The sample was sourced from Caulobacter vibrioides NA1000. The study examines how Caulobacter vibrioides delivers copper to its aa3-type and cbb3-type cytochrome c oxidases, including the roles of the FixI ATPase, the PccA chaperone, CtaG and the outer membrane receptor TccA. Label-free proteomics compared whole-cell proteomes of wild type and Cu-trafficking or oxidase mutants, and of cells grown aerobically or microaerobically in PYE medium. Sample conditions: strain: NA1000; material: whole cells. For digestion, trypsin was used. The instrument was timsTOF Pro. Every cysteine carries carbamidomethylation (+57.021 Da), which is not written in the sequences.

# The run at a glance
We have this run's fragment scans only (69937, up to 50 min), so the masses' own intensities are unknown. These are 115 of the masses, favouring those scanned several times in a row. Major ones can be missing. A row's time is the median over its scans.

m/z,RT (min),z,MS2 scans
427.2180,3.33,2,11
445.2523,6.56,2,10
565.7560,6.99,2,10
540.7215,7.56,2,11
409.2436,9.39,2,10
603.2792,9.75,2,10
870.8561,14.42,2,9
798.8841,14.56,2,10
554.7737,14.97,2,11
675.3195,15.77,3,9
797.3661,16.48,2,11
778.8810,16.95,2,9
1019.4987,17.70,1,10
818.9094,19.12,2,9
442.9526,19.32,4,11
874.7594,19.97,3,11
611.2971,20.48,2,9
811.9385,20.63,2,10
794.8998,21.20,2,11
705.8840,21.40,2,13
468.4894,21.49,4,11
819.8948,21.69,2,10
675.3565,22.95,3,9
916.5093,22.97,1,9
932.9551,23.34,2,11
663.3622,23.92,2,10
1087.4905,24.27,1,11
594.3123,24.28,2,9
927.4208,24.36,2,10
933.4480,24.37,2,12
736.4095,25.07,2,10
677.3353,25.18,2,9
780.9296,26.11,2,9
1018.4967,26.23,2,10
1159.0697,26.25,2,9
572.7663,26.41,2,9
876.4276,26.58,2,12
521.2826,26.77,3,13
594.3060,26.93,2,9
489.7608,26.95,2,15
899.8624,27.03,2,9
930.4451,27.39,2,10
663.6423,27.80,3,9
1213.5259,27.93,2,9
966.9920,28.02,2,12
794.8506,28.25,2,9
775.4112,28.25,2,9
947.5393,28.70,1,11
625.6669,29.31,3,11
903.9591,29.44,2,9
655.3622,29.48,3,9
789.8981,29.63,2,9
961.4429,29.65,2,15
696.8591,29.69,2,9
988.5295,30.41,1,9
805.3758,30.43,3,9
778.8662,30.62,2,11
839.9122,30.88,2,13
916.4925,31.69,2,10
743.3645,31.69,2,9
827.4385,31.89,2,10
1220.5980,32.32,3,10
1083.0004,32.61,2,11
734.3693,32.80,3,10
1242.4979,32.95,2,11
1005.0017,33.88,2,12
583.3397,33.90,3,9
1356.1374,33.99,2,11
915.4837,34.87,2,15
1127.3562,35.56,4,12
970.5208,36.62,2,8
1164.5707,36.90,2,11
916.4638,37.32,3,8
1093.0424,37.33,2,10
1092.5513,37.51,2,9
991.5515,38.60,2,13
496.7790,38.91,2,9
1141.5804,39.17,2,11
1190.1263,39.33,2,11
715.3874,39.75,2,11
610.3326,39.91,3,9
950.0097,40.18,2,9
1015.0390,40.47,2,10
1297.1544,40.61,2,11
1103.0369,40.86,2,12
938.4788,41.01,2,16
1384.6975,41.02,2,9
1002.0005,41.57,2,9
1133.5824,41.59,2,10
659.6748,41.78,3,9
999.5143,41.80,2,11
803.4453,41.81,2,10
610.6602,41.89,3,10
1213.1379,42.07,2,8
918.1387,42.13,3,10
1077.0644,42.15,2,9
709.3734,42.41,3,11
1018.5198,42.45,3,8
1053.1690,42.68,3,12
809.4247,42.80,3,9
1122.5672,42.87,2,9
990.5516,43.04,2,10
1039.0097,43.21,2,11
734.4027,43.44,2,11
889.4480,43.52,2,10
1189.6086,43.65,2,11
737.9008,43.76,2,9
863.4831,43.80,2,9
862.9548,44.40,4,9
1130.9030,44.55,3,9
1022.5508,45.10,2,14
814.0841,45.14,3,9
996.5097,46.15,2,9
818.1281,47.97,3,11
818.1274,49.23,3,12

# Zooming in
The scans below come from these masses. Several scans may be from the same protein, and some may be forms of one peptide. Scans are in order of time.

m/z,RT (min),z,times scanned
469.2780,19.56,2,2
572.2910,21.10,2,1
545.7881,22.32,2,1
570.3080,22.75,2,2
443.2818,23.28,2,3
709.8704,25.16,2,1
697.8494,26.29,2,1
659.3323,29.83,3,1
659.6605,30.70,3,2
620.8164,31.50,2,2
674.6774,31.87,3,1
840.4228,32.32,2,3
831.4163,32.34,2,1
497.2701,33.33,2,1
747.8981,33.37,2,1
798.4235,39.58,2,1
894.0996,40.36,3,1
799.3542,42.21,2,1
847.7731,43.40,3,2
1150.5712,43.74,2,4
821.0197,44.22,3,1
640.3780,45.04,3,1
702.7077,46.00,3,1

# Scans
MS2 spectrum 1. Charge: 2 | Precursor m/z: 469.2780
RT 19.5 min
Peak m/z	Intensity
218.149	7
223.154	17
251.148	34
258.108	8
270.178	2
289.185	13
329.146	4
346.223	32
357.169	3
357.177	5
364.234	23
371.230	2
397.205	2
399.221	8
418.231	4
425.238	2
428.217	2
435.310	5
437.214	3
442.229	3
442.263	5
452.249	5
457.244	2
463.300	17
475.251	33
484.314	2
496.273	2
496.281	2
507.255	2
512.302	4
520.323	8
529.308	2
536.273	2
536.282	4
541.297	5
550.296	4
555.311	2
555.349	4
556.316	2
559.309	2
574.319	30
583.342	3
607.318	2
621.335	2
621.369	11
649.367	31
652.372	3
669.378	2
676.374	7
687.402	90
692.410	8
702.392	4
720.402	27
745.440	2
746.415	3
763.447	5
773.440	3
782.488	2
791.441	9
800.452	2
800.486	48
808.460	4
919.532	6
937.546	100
Candidates:
- HLLVGEAAK (high, 99%)
From: 6-phosphogluconolactonase (pgl, Q9A6N1)
What each peak is: y(2) = 218.149; a(2) = 223.154; b(2) = 251.148; int. GEA = 258.108; y(3) = 289.185; int. GEAA = 329.146; b(3)-H2O = 346.223; int. VGEA = 357.177; b(3) = 364.234; int. LVGE = 399.221; y(4) = 418.231; a(4) = 435.310; y(5)-H2O = 457.244; b(4) = 463.300; y(5) = 475.251; b(5) = 520.323; y(6) = 574.319; a(6) = 621.369; b(6) = 649.367; y(7) = 687.402; a(7) = 692.410; b(7)-H2O = 702.392; b(7) = 720.402; a(8) = 763.447; b(8) = 791.441; y(8) = 800.486; precursor = 937.546

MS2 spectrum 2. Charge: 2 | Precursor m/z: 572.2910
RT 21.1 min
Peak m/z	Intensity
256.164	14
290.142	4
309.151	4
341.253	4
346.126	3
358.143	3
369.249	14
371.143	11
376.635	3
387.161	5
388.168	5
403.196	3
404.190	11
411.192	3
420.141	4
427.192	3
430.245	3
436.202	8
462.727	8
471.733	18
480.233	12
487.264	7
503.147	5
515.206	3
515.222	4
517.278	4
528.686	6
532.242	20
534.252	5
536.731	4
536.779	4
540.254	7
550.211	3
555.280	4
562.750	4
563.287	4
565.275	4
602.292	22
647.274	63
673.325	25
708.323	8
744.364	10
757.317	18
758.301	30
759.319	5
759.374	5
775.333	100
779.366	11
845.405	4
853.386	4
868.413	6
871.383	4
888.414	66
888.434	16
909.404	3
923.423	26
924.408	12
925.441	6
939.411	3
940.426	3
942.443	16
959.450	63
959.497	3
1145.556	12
Candidates:
- ALALQDQNDR (high, 99%)
From: Cell shape-determining protein MreC (mreC, B8H610)
What each peak is: b(3) = 256.164; y(2) = 290.142; a(4) = 341.253; b(4) = 369.249; y(3)-NH3 = 387.161; y(6)(2+) = 388.168; y(3) = 404.190; y(7)-NH3(2+) = 436.202; y(8)(2+) = 480.233; y(4)-NH3 = 515.222; y(4) = 532.242; y(9)(2+) = 536.779; precursor-H2O(2+) = 563.287; y(5) = 647.274; y(6)-H2O = 757.317; y(6)-NH3 = 758.301; y(6) = 775.333; y(7)-NH3 = 871.383; y(7) = 888.414; y(8)-NH3 = 942.443; y(8) = 959.450

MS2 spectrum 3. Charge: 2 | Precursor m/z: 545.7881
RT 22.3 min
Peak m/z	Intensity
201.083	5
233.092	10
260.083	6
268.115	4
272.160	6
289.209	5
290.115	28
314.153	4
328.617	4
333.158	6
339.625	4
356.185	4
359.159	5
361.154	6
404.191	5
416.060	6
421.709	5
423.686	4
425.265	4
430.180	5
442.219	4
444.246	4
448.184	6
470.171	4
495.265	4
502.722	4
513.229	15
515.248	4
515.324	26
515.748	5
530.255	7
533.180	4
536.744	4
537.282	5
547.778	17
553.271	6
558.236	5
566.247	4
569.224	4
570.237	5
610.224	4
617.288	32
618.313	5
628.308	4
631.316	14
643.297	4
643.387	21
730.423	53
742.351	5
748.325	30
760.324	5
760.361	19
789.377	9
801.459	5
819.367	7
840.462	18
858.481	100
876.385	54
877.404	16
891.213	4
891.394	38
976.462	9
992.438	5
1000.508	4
Candidates:
- TMGASQGAVLR (high, 99%)
From: Lipoprotein releasing system transmembrane protein lolE (CCNA_02007, A0A0H3C9A2)
What each peak is: b(2) = 233.092; b(3) = 290.115; a(4) = 333.158; b(4) = 361.154; b(5)-H2O = 430.180; b(5) = 448.184; y(10)(2+) = 495.265; y(5) = 515.324; precursor-NH3(2+) = 537.282; b(6)-H2O = 558.236; y(6) = 643.387; y(7) = 730.423; y(8) = 801.459; y(9)-H2O = 840.462; y(9) = 858.481
Probably mixed in: TLGAMSPEER [z=2] - b(3) = 272.160; y(4) = 530.255; y(5) = 617.288; y(6) = 748.325; y(7) = 819.367; y(8) = 876.385

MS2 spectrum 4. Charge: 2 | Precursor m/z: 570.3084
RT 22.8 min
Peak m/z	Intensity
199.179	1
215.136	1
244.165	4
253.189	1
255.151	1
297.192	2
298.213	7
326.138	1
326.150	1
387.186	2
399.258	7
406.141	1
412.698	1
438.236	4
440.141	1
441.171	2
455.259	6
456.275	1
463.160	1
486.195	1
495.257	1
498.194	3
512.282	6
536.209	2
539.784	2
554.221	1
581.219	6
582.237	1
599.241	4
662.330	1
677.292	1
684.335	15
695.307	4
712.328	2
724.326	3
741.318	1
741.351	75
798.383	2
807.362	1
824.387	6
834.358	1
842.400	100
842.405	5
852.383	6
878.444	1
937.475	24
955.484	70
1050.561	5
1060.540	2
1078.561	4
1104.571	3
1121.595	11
Candidates:
- AILTGDGGPNPK (high, 99%)
From: Cell shape-determining protein MreC (mreC, B8H610)
What each peak is: y(2) = 244.165; b(3) = 298.213; int. LTGD = 387.186; b(4) = 399.258; y(9)-H2O(2+) = 412.698; y(4)-NH3 = 438.236; y(4) = 455.259; b(5) = 456.275; y(5)-NH3 = 495.257; y(5) = 512.282; y(7) = 684.335; y(8)-NH3 = 724.326; y(8) = 741.351; y(9)-H2O = 824.387; y(9) = 842.400; b(10)-H2O = 878.444; y(10)-H2O = 937.475; y(10) = 955.484; y(11)-H2O = 1050.561

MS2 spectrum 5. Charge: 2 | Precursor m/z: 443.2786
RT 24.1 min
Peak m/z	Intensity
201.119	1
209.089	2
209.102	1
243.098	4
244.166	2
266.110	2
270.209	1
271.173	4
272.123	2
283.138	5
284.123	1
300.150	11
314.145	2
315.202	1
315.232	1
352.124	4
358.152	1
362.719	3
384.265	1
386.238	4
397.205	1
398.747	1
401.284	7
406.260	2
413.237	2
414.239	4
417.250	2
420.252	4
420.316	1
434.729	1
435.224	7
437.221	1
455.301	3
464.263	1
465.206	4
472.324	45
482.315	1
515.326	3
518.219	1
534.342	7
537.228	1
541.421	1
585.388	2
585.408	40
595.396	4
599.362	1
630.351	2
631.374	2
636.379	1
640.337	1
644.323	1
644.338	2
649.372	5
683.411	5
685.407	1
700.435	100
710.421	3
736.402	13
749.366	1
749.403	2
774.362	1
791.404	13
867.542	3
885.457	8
Candidates:
- GKDIAILR (high, 99%)
From: Lipoprotein releasing system transmembrane protein lolE (CCNA_02007, A0A0H3C9A2)
What each peak is: y(2)-NH3 = 271.173; b(3)-H2O = 283.138; b(3)-NH3 = 284.123; b(4)-NH3 = 397.205; y(3) = 401.284; int. DIAI = 413.237; y(4)-NH3 = 455.301; y(4) = 472.324; y(5) = 585.408; y(6)-NH3 = 683.411; y(6) = 700.435

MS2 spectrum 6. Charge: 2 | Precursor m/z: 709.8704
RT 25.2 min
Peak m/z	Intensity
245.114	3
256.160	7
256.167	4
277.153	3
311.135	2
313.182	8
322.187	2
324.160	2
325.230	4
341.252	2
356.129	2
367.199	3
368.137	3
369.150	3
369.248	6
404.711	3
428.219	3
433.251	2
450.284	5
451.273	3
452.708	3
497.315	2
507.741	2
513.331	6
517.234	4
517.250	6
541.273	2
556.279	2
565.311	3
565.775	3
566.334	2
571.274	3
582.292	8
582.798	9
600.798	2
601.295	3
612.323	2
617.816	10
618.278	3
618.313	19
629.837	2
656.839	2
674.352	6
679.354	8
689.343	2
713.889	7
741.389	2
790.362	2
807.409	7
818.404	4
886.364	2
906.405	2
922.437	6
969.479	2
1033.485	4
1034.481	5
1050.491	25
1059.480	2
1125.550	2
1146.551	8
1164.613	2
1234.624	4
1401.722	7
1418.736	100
Compared with scan 2, this peptide measures about 275.16 Da heavier. Shared peaks include that scan's b(3) and b(4). Shifted by that mass: scan 2's y(2) to 565.311 (y(4) here), y(3) to 679.354 (y(5) here), y(4) to 807.409 (y(6) here), y(5) to 922.437 (y(7) here), y(6) to 1050.491 (y(8) here).
Candidates:
- ALALQDQNDRFK (high, 99%)
From: Cell shape-determining protein MreC (mreC, B8H610)
What each peak is: b(3) = 256.167; y(2)-NH3 = 277.153; b(4) = 369.248; y(3)-NH3 = 433.251; y(3) = 450.284; b(5) = 497.315; y(8)-NH3(2+) = 517.234; y(4) = 565.311; y(9)(2+) = 582.292; y(9)(2+) M+1 = 582.798; y(10)(2+) = 617.816; y(11)(2+) = 674.352; y(5) = 679.354; y(6) = 807.409; y(7) = 922.437; b(9) = 969.479; y(8)-NH3 = 1033.485; y(8)-NH3 M+1 = 1034.481; y(8) = 1050.491; b(10) = 1125.550; y(9)-NH3 = 1146.551; y(10) = 1234.624; precursor = 1418.736

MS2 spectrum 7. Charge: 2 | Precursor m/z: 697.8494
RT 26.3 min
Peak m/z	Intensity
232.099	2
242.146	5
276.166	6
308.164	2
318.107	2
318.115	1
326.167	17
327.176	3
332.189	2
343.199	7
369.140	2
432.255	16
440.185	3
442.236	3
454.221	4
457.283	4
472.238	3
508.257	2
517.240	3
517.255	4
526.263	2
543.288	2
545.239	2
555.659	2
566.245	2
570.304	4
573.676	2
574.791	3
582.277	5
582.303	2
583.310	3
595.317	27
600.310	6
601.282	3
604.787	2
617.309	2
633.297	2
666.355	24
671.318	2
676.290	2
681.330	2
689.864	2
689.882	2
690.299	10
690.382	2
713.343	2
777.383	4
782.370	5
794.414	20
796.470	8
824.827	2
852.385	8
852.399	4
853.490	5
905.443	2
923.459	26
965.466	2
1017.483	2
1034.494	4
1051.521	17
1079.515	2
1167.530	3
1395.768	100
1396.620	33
Candidates:
- ETLQEQAYGVTR (high, 99%)
From: Cell shape-determining protein MreC (mreC, B8H610)
What each peak is: y(2) = 276.166; b(3)-H2O = 326.167; int. TLQ = 343.199; y(4) = 432.255; b(4) = 472.238; y(9)-H2O(2+) = 517.255; y(9)(2+) = 526.263; y(5) = 595.317; b(5) = 601.282; y(6) = 666.355; y(7)-NH3 = 777.383; b(7)-H2O = 782.370; y(7) = 794.414; y(8)-H2O = 905.443; y(8) = 923.459; y(9)-NH3 = 1034.494; y(9) = 1051.521

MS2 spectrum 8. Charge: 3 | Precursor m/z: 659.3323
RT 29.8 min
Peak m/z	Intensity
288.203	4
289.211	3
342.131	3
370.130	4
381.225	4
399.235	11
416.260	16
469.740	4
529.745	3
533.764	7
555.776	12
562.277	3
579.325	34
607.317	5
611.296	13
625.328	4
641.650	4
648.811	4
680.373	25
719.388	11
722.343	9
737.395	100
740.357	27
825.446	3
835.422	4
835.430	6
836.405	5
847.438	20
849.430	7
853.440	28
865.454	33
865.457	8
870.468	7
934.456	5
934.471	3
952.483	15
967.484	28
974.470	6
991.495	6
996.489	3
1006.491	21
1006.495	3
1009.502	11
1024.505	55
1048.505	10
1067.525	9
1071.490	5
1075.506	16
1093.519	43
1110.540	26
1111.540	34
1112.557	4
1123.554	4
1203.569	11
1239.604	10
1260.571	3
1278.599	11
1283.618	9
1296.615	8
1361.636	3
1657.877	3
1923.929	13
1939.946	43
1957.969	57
Candidates:
- ELRPEDLNGSQGTYQLR (high, 99%)
From: Flagellar FliL protein (fliL, B8GXB6)
What each peak is: y(2) = 288.203; int. PED = 342.131; b(3)-H2O = 381.225; b(3) = 399.235; y(3) = 416.260; y(10)(2+) = 562.277; y(4) = 579.325; b(5)-H2O = 607.317; b(11)-H2O(2+) = 611.296; b(5) = 625.328; b(12)(2+) = 648.811; y(5) = 680.373; y(6)-H2O = 719.388; b(6)-H2O = 722.343; y(6) = 737.395; b(6) = 740.357; a(7) = 825.446; b(7)-H2O = 835.430; y(7)-H2O = 847.438; b(7) = 853.440; y(7) = 865.454; y(8)-H2O = 934.471; y(8) = 952.483; b(8) = 967.484; y(9)-H2O = 991.495; b(9)-H2O = 1006.495; y(9) = 1009.502; b(9) = 1024.505; b(10)-H2O = 1093.519; b(10) = 1111.540; y(10) = 1123.554; b(11) = 1239.604; b(12)-H2O = 1278.599; b(12) = 1296.615

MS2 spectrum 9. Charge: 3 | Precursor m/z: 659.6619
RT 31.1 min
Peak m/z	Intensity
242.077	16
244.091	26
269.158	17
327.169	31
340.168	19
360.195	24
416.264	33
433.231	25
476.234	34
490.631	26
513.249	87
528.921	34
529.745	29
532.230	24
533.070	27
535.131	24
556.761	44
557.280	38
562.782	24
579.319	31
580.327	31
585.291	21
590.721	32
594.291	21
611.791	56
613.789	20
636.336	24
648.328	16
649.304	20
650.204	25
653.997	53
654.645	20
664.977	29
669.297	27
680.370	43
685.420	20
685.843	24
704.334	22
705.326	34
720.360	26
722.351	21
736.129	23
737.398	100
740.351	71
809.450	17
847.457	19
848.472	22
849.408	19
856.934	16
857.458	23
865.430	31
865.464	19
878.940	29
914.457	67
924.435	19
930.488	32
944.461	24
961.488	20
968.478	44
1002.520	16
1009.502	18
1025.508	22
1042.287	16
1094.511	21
Relative to scan 8, the neutral mass is about 0.99 Da heavier. The peaks in common include that scan's b(6), y(3), y(4), y(5), y(6), y(7) and y(9). Moved by the same mass, divided by the ion's charge: that scan's b(8) to 968.478, b(9) to 1025.508, b(12)(2+) to 649.304.
Candidates:
- ELRPEDLN(+0.98)GSQGTYQLR (high, 98%)
From: Flagellar FliL protein (fliL, B8GXB6)
What each peak is: y(6)-H2O(2+) = 360.195; y(3) = 416.264; y(7)(2+) = 433.231; b(9)(2+) = 513.249; b(10)(2+) = 556.761; y(4) = 579.319; b(11)-H2O(2+) = 611.791; b(12)(2+) = 649.304; precursor-NH3(3+) = 653.997; y(5) = 680.370; y(6)-NH3 = 720.360; b(6)-H2O = 722.351; y(6) = 737.398; b(6) = 740.351; y(7)-H2O = 847.457; y(7) = 865.464; b(8) = 968.478; y(9) = 1009.502; b(9) = 1025.508; b(10)-H2O = 1094.511

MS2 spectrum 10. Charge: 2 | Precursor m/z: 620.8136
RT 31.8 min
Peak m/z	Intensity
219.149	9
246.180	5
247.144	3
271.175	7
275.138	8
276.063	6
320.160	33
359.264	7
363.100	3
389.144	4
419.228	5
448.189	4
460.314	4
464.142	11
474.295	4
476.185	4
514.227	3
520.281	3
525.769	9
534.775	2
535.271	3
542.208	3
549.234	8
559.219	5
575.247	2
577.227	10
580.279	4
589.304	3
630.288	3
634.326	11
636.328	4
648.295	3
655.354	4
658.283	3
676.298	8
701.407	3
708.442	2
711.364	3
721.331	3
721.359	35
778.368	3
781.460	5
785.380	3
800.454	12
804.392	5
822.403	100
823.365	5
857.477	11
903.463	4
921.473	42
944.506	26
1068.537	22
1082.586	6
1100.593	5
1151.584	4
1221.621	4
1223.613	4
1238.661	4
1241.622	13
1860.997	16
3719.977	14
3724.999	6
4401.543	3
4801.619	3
Candidates:
- TAFVTSCDIVK (high, 99%)
From: Major facilitator superfamily transporter (CCNA_00025, A0A0H3C3L7)
What each peak is: int. FV-CO = 219.149; y(2) = 246.180; int. FV = 247.144; int. CD = 276.063; b(3) = 320.160; y(3) = 359.264; int. SCD = 363.100; b(4) = 419.228; int. VTSC = 448.189; int. TSCD = 464.142; y(4) = 474.295; int. SCDI = 476.185; b(5) = 520.281; y(9)-H2O(2+) = 525.769; y(9)(2+) = 534.775; b(6)-H2O = 589.304; y(5) = 634.326; y(6) = 721.359; y(7)-H2O = 804.392; y(7) = 822.403; y(8)-H2O = 903.463; y(8) = 921.473; y(9) = 1068.537

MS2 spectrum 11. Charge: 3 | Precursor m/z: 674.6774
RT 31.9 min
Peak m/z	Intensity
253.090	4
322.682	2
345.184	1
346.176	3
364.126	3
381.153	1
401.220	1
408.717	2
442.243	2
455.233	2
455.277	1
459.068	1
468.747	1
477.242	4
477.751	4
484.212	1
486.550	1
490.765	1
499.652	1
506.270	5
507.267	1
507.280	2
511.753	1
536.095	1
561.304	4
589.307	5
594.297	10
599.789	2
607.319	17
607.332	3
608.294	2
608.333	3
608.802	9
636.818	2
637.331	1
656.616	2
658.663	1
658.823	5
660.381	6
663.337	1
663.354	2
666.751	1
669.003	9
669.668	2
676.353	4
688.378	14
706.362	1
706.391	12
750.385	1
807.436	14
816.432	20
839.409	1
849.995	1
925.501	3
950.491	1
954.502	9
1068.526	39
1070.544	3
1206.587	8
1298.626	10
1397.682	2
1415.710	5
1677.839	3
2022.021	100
Candidates: unassigned

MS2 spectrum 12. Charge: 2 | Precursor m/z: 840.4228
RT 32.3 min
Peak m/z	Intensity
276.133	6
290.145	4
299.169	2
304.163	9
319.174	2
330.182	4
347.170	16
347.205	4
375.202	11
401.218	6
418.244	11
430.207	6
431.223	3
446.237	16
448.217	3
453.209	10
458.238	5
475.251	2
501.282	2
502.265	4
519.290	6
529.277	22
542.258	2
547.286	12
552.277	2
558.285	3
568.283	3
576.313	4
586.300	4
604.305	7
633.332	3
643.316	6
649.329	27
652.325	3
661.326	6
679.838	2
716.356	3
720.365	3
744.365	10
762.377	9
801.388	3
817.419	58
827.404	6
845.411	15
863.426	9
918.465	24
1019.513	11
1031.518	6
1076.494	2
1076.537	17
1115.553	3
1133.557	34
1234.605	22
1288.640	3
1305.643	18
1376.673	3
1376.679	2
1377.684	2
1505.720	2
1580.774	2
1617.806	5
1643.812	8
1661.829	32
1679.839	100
Candidates:
- VGFAATGGTTPAPVYDR (high, 99%)
From: 6-phosphogluconolactonase (pgl, Q9A6N1)
What each peak is: int. GFA = 276.133; y(2) = 290.145; b(3) = 304.163; int. GFAA = 347.170; a(4) = 347.205; b(4) = 375.202; a(5) = 418.244; b(5) = 446.237; y(3) = 453.209; a(6) = 519.290; b(6)-H2O = 529.277; b(6) = 547.286; y(4) = 552.277; a(7) = 576.313; b(7)-H2O = 586.300; b(7) = 604.305; a(8) = 633.332; b(8)-H2O = 643.316; y(5) = 649.329; b(8) = 661.326; y(14)-H2O(2+) = 679.838; y(6) = 720.365; b(9)-H2O = 744.365; b(9) = 762.377; y(7) = 817.419; b(10)-H2O = 845.411; b(10) = 863.426; y(8) = 918.465; y(9) = 1019.513; b(12) = 1031.518; y(10) = 1076.537; y(11)-H2O = 1115.553; y(11) = 1133.557; y(12) = 1234.605; y(13) = 1305.643; y(14) = 1376.679; y(14) M+1 = 1377.684; b(16) = 1505.720; y(16) = 1580.774; precursor = 1679.839

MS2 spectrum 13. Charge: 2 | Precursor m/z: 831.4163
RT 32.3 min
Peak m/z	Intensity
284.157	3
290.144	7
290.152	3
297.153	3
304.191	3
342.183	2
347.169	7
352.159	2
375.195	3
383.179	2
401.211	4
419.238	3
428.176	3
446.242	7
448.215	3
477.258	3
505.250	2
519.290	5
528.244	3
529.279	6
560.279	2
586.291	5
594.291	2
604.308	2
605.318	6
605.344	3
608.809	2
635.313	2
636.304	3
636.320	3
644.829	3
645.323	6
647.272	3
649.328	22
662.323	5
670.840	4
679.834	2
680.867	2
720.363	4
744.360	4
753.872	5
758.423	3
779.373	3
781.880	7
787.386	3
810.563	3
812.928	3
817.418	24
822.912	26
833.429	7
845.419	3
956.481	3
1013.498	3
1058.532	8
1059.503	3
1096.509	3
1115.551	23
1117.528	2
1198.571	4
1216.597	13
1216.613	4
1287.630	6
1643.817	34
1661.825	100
Compared with scan 12, the neutral mass is about 18.01 Da lighter. Shared peaks include scan 12's b(4), b(5), b(7), y(2), y(5), y(6) and y(7). Shifted by that mass: scan 12's b(9) to 744.360, b(10) to 845.419, b(12) to 1013.498, y(10) to 1058.532, y(11) to 1115.551.
Candidates:
- VGFAATGGT(-18.01)TPAPVYDR (medium, 70%)
- VGFAATGGTT(-18.01)PAPVYDR (very low, 20%)
Localization is not certain.
From: 6-phosphogluconolactonase (pgl, Q9A6N1)
What each peak is under the best match: y(2) = 290.144; int. GFAA = 347.169; b(4) = 375.195; b(5) = 446.242; b(6)-H2O = 529.279; b(7)-H2O = 586.291; b(7) = 604.308; y(12)(2+) = 608.809; y(13)-H2O(2+) = 635.313; y(5) = 649.328; y(14)-H2O(2+) = 670.840; y(14)(2+) = 679.834; y(6) = 720.363; b(9) = 744.360; y(16)(2+) = 781.880; y(7) = 817.418; precursor-NH3(2+) = 822.912; b(10) = 845.419; b(12) = 1013.498; y(10) = 1058.532; y(11) = 1115.551; y(12)-H2O = 1198.571; y(12) = 1216.597; y(13) = 1287.630; precursor = 1661.825

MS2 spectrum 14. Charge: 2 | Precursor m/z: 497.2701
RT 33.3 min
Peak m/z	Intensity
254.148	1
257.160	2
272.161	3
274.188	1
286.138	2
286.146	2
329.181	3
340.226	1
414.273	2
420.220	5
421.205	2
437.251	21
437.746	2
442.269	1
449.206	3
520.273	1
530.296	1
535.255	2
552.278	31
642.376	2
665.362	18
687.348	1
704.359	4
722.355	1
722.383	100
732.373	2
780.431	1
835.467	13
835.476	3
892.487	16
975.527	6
Candidates:
- TGLGLDYVR (high, 99%)
From: Cell shape-determining protein MreC (mreC, B8H610)
What each peak is: b(3)-H2O = 254.148; y(2)-NH3 = 257.160; b(3) = 272.161; y(2) = 274.188; int. GLD = 286.138; b(4) = 329.181; a(5) = 414.273; y(3)-NH3 = 420.220; y(3) = 437.251; y(8)-H2O(2+) = 437.746; b(5) = 442.269; int. GLDY = 449.206; y(4)-NH3 = 535.255; y(4) = 552.278; y(5) = 665.362; y(6) = 722.383; y(7) = 835.467; y(8) = 892.487

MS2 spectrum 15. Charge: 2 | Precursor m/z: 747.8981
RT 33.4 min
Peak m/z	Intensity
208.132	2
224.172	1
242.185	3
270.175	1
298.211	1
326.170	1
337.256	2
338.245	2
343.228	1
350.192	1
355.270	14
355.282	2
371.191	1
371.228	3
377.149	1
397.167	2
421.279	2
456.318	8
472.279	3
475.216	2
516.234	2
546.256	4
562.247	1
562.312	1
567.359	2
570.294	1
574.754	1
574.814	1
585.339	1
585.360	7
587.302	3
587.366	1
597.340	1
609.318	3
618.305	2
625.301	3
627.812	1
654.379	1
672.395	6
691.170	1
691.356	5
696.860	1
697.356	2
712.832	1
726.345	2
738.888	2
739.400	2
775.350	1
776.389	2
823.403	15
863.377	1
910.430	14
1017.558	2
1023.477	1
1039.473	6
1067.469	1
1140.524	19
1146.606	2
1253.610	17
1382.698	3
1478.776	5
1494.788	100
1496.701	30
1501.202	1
Candidates:
- LKLTESPTFEAMK (high, 99%)
From: Major facilitator superfamily transporter (CCNA_00025, A0A0H3C3L7)
What each peak is: b(2)-H2O = 224.172; b(2) = 242.185; b(3)-H2O = 337.256; b(3)-NH3 = 338.245; b(3) = 355.270; b(4) = 456.318; int. KLTE = 472.279; int. PTFE = 475.216; int. PTFEA = 546.256; y(10)-NH3(2+) = 562.247; b(5) = 585.360; b(11)(2+) = 609.318; y(11)-H2O(2+) = 618.305; y(5) = 625.301; b(6)-H2O = 654.379; b(6) = 672.395; y(12)(2+) = 691.356; y(6) = 726.345; precursor-H2O(2+) = 738.888; y(7) = 823.403; y(8) = 910.430; b(9) = 1017.558; y(9) = 1039.473; y(10) = 1140.524; b(10) = 1146.606; y(11) = 1253.610; precursor = 1494.788

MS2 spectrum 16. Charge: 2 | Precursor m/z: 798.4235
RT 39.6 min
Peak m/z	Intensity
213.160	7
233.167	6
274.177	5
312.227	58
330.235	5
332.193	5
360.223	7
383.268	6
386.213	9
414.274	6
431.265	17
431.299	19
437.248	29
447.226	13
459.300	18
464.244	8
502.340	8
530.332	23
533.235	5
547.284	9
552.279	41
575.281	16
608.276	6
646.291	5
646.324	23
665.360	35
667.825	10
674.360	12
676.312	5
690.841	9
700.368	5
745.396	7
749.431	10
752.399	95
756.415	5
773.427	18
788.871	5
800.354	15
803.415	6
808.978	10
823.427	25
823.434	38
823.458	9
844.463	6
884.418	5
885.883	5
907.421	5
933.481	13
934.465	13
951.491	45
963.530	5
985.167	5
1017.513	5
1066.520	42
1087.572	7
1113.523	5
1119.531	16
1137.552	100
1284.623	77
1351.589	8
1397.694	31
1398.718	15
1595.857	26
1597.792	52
Candidates:
- VVLFADQASIDYVR (high, 99%)
From: Cell shape-determining protein MreC (mreC, B8H610)
What each peak is: int. VL = 213.160; b(3) = 312.227; int. VLFA = 431.265; a(4) = 431.299; y(3) = 437.248; int. LFAD = 447.226; b(4) = 459.300; a(5) = 502.340; b(5) = 530.332; y(4) = 552.279; y(5) = 665.360; y(12)-NH3(2+) = 690.841; y(6) = 752.399; b(7) = 773.427; y(7) = 823.434; b(8) = 844.463; y(8)-H2O = 933.481; y(8)-NH3 = 934.465; y(8) = 951.491; y(9) = 1066.520; y(10)-H2O = 1119.531; y(10) = 1137.552; y(11) = 1284.623; y(12) = 1397.694

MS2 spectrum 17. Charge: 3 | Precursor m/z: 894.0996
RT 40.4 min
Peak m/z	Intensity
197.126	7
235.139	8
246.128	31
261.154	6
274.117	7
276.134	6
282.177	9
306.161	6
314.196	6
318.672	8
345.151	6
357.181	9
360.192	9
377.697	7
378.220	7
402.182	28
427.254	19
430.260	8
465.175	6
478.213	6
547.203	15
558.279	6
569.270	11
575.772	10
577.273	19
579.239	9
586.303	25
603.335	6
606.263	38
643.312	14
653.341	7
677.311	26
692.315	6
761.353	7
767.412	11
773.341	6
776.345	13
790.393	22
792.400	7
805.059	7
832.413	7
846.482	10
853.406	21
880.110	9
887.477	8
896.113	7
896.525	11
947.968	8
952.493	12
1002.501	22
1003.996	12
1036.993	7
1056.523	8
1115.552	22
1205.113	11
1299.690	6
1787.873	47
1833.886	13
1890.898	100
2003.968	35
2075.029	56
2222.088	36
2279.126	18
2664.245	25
Candidates:
- CLQGFALGGEYGGAAIYVAEHSPANK (high, 99%)
From: Major facilitator superfamily transporter (CCNA_00025, A0A0H3C3L7)
What each peak is: a(2) = 246.128; y(2) = 261.154; b(2) = 274.117; int. GFA = 276.134; int. LGGE = 357.181; b(3) = 402.182; y(10)(2+) = 558.279; b(5) = 606.263; y(6) = 653.341; b(6) = 677.311; b(7) = 790.393; y(8) = 853.406; y(9) = 952.493; y(20)(2+) = 1002.501; y(10) = 1115.552; y(12) = 1299.690; y(18) = 1833.886; y(19) = 1890.898; y(20) = 2003.968; y(21) = 2075.029; y(22) = 2222.088; y(23) = 2279.126

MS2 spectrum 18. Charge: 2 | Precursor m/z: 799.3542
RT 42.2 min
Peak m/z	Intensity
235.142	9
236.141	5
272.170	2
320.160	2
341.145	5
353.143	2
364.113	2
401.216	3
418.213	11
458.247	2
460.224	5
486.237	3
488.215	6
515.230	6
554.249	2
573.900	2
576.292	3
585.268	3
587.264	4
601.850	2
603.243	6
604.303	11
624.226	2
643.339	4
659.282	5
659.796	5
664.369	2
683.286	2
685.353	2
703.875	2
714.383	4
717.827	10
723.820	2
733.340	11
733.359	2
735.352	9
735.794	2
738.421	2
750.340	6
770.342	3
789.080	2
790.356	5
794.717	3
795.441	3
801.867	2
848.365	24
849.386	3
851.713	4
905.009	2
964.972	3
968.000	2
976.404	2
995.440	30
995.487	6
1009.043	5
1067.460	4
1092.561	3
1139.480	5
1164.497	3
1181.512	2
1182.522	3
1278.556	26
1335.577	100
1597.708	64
Candidates:
- YVGPDAFDEWGWR (high, 99%)
From: Major facilitator superfamily transporter (CCNA_00025, A0A0H3C3L7)
What each peak is: a(2) = 235.142; b(3) = 320.160; int. GPDA = 341.145; y(3) = 418.213; b(6)-H2O = 585.268; y(4)-NH3 = 587.264; y(4) = 604.303; y(11)-H2O(2+) = 659.282; y(12)(2+) = 717.827; y(5) = 733.340; b(7) = 750.340; precursor-H2O(2+) = 790.356; y(6) = 848.365; b(9)-H2O = 976.404; y(7) = 995.440; y(9)-NH3 = 1164.497; y(9) = 1181.512; y(9) M+1 = 1182.522; y(10) = 1278.556; y(11) = 1335.577; precursor = 1597.708

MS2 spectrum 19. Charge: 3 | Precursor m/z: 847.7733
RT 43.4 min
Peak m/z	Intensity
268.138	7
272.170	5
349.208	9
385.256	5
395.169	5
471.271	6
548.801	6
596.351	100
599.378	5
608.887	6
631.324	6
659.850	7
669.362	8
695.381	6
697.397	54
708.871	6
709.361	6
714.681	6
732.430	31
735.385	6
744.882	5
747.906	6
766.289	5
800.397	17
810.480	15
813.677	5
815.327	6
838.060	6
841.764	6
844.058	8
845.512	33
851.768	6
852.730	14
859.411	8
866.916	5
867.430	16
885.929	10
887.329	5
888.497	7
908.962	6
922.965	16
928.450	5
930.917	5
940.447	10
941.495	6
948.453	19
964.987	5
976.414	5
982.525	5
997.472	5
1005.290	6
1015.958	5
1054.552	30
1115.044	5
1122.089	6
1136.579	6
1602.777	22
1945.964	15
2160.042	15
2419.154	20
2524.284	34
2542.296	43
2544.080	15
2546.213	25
Candidates:
- LKLTFELPDEETADELTPNLPR (fairly high, 90%)
From: Flagellar FliL protein (fliL, B8GXB6)
What each peak is: y(2) = 272.170; y(6)(2+) = 349.208; y(3) = 385.256; y(5) = 596.351; y(6) = 697.397; b(12)(2+) = 708.871; b(6) = 732.430; b(13)-H2O(2+) = 735.385; y(7) = 810.480; precursor-H2O(3+) = 841.764; b(7) = 845.512; b(16)(2+) = 922.965; b(17)-NH3(2+) = 964.987; y(9) = 1054.552; b(14) = 1602.777; b(17) = 1945.964

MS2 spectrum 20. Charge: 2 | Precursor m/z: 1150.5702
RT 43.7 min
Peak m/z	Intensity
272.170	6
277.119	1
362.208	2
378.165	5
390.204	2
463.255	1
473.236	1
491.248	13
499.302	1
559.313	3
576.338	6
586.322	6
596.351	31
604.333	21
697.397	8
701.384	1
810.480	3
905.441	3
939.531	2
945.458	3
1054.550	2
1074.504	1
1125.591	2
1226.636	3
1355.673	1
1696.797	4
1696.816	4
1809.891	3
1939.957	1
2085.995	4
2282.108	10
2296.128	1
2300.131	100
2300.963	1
Relative to scan 19, this peptide measures about 241.17 Da lighter. Shared peaks include scan 19's y(2), y(5), y(6), y(7) and y(9). Moved by the same mass: that scan's b(6) to 491.248 (b(4) here), b(7) to 604.333 (b(5) here).
Candidates:
- LTFELPDEETADELTPNLPR (high, 99%)
From: Flagellar FliL protein (fliL, B8GXB6)
What each peak is: y(2) = 272.170; int. FE = 277.119; b(3) = 362.208; int. TFE = 378.165; int. FEL = 390.204; a(4) = 463.255; b(4)-H2O = 473.236; b(4) = 491.248; y(4) = 499.302; a(5) = 576.338; b(5)-H2O = 586.322; y(5) = 596.351; b(5) = 604.333; y(6) = 697.397; b(6) = 701.384; y(7) = 810.480; y(16)(2+) = 905.441; y(8) = 939.531; b(8) = 945.458; y(9) = 1054.550; b(9) = 1074.504; y(10) = 1125.591; y(11) = 1226.636; y(12) = 1355.673; y(15) = 1696.797; y(16) = 1809.891; y(18) = 2085.995; precursor = 2300.131

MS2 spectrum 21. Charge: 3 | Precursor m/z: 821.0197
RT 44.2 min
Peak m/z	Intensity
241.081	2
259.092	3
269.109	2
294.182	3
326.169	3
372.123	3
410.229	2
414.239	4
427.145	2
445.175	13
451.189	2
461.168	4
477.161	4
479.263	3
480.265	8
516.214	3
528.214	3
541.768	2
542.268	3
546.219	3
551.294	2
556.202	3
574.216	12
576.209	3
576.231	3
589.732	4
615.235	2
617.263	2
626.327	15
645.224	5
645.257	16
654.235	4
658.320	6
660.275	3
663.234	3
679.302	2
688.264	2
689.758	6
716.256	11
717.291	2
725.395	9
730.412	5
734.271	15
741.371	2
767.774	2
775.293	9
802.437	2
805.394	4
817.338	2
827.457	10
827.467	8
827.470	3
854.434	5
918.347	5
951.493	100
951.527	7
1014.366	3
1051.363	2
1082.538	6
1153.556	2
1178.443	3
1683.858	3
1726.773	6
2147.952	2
Candidates: unassigned
A peptide near this m/z would explain some peaks: EEMGDTAPSMEEAMPEVFGQFK [z=3] - b(2) = 259.092; y(2) = 294.182; y(4) = 479.263; y(5) = 626.327; y(6) = 725.395; b(7) = 734.271; b(9) = 918.347; y(8) = 951.493; y(9) = 1082.538; y(15) = 1726.773

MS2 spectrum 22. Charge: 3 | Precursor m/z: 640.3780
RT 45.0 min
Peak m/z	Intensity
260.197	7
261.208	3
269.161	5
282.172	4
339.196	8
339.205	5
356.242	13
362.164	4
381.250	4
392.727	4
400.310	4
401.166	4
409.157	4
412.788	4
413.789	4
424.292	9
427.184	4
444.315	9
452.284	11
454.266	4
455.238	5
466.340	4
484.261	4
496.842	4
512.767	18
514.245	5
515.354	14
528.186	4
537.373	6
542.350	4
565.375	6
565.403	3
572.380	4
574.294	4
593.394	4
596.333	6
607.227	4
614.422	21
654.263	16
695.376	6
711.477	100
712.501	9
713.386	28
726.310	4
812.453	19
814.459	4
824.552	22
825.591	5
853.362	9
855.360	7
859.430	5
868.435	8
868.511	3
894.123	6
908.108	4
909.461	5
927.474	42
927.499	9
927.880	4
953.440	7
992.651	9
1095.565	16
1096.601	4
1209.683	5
Candidates:
- KALLDGDVDPALPVAAILK (high, 99%)
From: 6-phosphogluconolactonase (pgl, Q9A6N1)
What each peak is: y(2) = 260.197; int. PVAA = 339.205; y(7)(2+) = 356.242; int. ALPV = 381.250; int. LDGD = 401.166; y(8)(2+) = 412.788; int. DVDP = 427.184; y(4) = 444.315; int. PVAAI = 452.284; b(9)-H2O(2+) = 455.238; b(10)(2+) = 512.767; y(5) = 515.354; y(6) = 614.422; b(7)-H2O = 695.376; y(7) = 711.477; b(7) = 713.386; b(8) = 812.453; y(8) = 824.552; b(9)-H2O = 909.461; b(9) = 927.474; y(10) = 992.651; b(11) = 1095.565

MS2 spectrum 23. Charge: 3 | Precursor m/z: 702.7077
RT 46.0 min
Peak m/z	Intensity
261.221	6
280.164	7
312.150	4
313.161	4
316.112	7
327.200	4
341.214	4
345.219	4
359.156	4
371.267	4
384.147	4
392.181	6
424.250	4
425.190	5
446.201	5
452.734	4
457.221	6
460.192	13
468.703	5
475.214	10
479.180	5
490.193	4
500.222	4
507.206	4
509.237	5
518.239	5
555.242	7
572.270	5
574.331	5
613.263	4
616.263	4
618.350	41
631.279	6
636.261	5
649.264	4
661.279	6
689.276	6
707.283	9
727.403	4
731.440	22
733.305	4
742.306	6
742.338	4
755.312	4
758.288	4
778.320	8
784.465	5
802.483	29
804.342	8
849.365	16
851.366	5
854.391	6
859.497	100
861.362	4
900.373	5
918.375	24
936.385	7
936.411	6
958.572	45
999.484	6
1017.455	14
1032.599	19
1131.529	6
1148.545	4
Candidates:
- EDLYDAAASVLVGALTTAVAR (high, 99%)
From: 6-phosphogluconolactonase (pgl, Q9A6N1)
What each peak is: y(3) = 345.219; int. DLY = 392.181; int. DLYD = 507.206; y(6) = 618.350; b(5) = 636.261; b(6)-H2O = 689.276; b(6) = 707.283; y(7) = 731.440; b(7) = 778.320; y(8)-H2O = 784.465; y(8) = 802.483; b(8) = 849.365; y(9) = 859.497; b(9)-H2O = 918.375; b(9) = 936.385; y(10) = 958.572; b(10)-H2O = 1017.455; b(11) = 1148.545

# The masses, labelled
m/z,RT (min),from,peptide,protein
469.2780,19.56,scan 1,HLLVGEAAK,pgl
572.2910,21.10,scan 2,ALALQDQNDR,mreC
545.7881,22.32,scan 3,TMGASQGAVLR,Lipoprotein releasing system transmembrane protein lolE (A0A0H3C9A2)
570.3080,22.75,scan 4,AILTGDGGPNPK,mreC
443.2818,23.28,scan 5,GKDIAILR,Lipoprotein releasing system transmembrane protein lolE (A0A0H3C9A2)
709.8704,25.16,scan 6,ALALQDQNDRFK,mreC
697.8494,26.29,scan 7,ETLQEQAYGVTR,mreC
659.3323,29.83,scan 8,ELRPEDLNGSQGTYQLR,fliL
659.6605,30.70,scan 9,ELRPEDLN(+0.98)GSQGTYQLR,fliL
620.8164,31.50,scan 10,TAFVTSCDIVK,Major facilitator superfamily transporter (A0A0H3C3L7)
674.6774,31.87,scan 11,unlabelled,-
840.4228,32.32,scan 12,VGFAATGGTTPAPVYDR,pgl
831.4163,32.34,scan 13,VGFAATGGT(-18.01)TPAPVYDR (site uncertain),pgl
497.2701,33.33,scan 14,TGLGLDYVR,mreC
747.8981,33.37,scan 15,LKLTESPTFEAMK,Major facilitator superfamily transporter (A0A0H3C3L7)
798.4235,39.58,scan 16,VVLFADQASIDYVR,mreC
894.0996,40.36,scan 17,CLQGFALGGEYGGAAIYVAEHSPANK,Major facilitator superfamily transporter (A0A0H3C3L7)
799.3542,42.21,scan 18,YVGPDAFDEWGWR,Major facilitator superfamily transporter (A0A0H3C3L7)
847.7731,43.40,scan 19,LKLTFELPDEETADELTPNLPR,fliL
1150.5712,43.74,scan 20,LTFELPDEETADELTPNLPR,fliL
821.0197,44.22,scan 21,unlabelled,-
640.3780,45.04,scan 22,KALLDGDVDPALPVAAILK,pgl
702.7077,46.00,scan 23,EDLYDAAASVLVGALTTAVAR,pgl

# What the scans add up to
- Scans 1, 12, 13, 22 and 23: 4 peptides of 6-phosphogluconolactonase (pgl, Q9A6N1). These scans cover residues 15-35, 39-55, 91-99 and 202-220 of its 232 residues.
- Scans 2, 4, 6, 7, 14 and 16: 6 peptides of Cell shape-determining protein MreC (mreC, B8H610). These scans cover residues 40-51, 72-80, 106-117, 204-215 and 259-272 of its 346 residues.
- Scans 3 and 5: 2 peptides of Lipoprotein releasing system transmembrane protein lolE (CCNA_02007, A0A0H3C9A2). These scans cover residues 311-329 of its 426 residues.
- Scans 8, 9, 19 and 20: 3 peptides of Flagellar FliL protein (fliL, B8GXB6). These scans cover residues 130-151 and 162-178 of its 205 residues.
- Scans 10, 15, 17 and 18: 4 peptides of Major facilitator superfamily transporter (CCNA_00025, A0A0H3C3L7). These scans cover residues 123-148, 181-193, 211-223 and 368-378 of its 550 residues.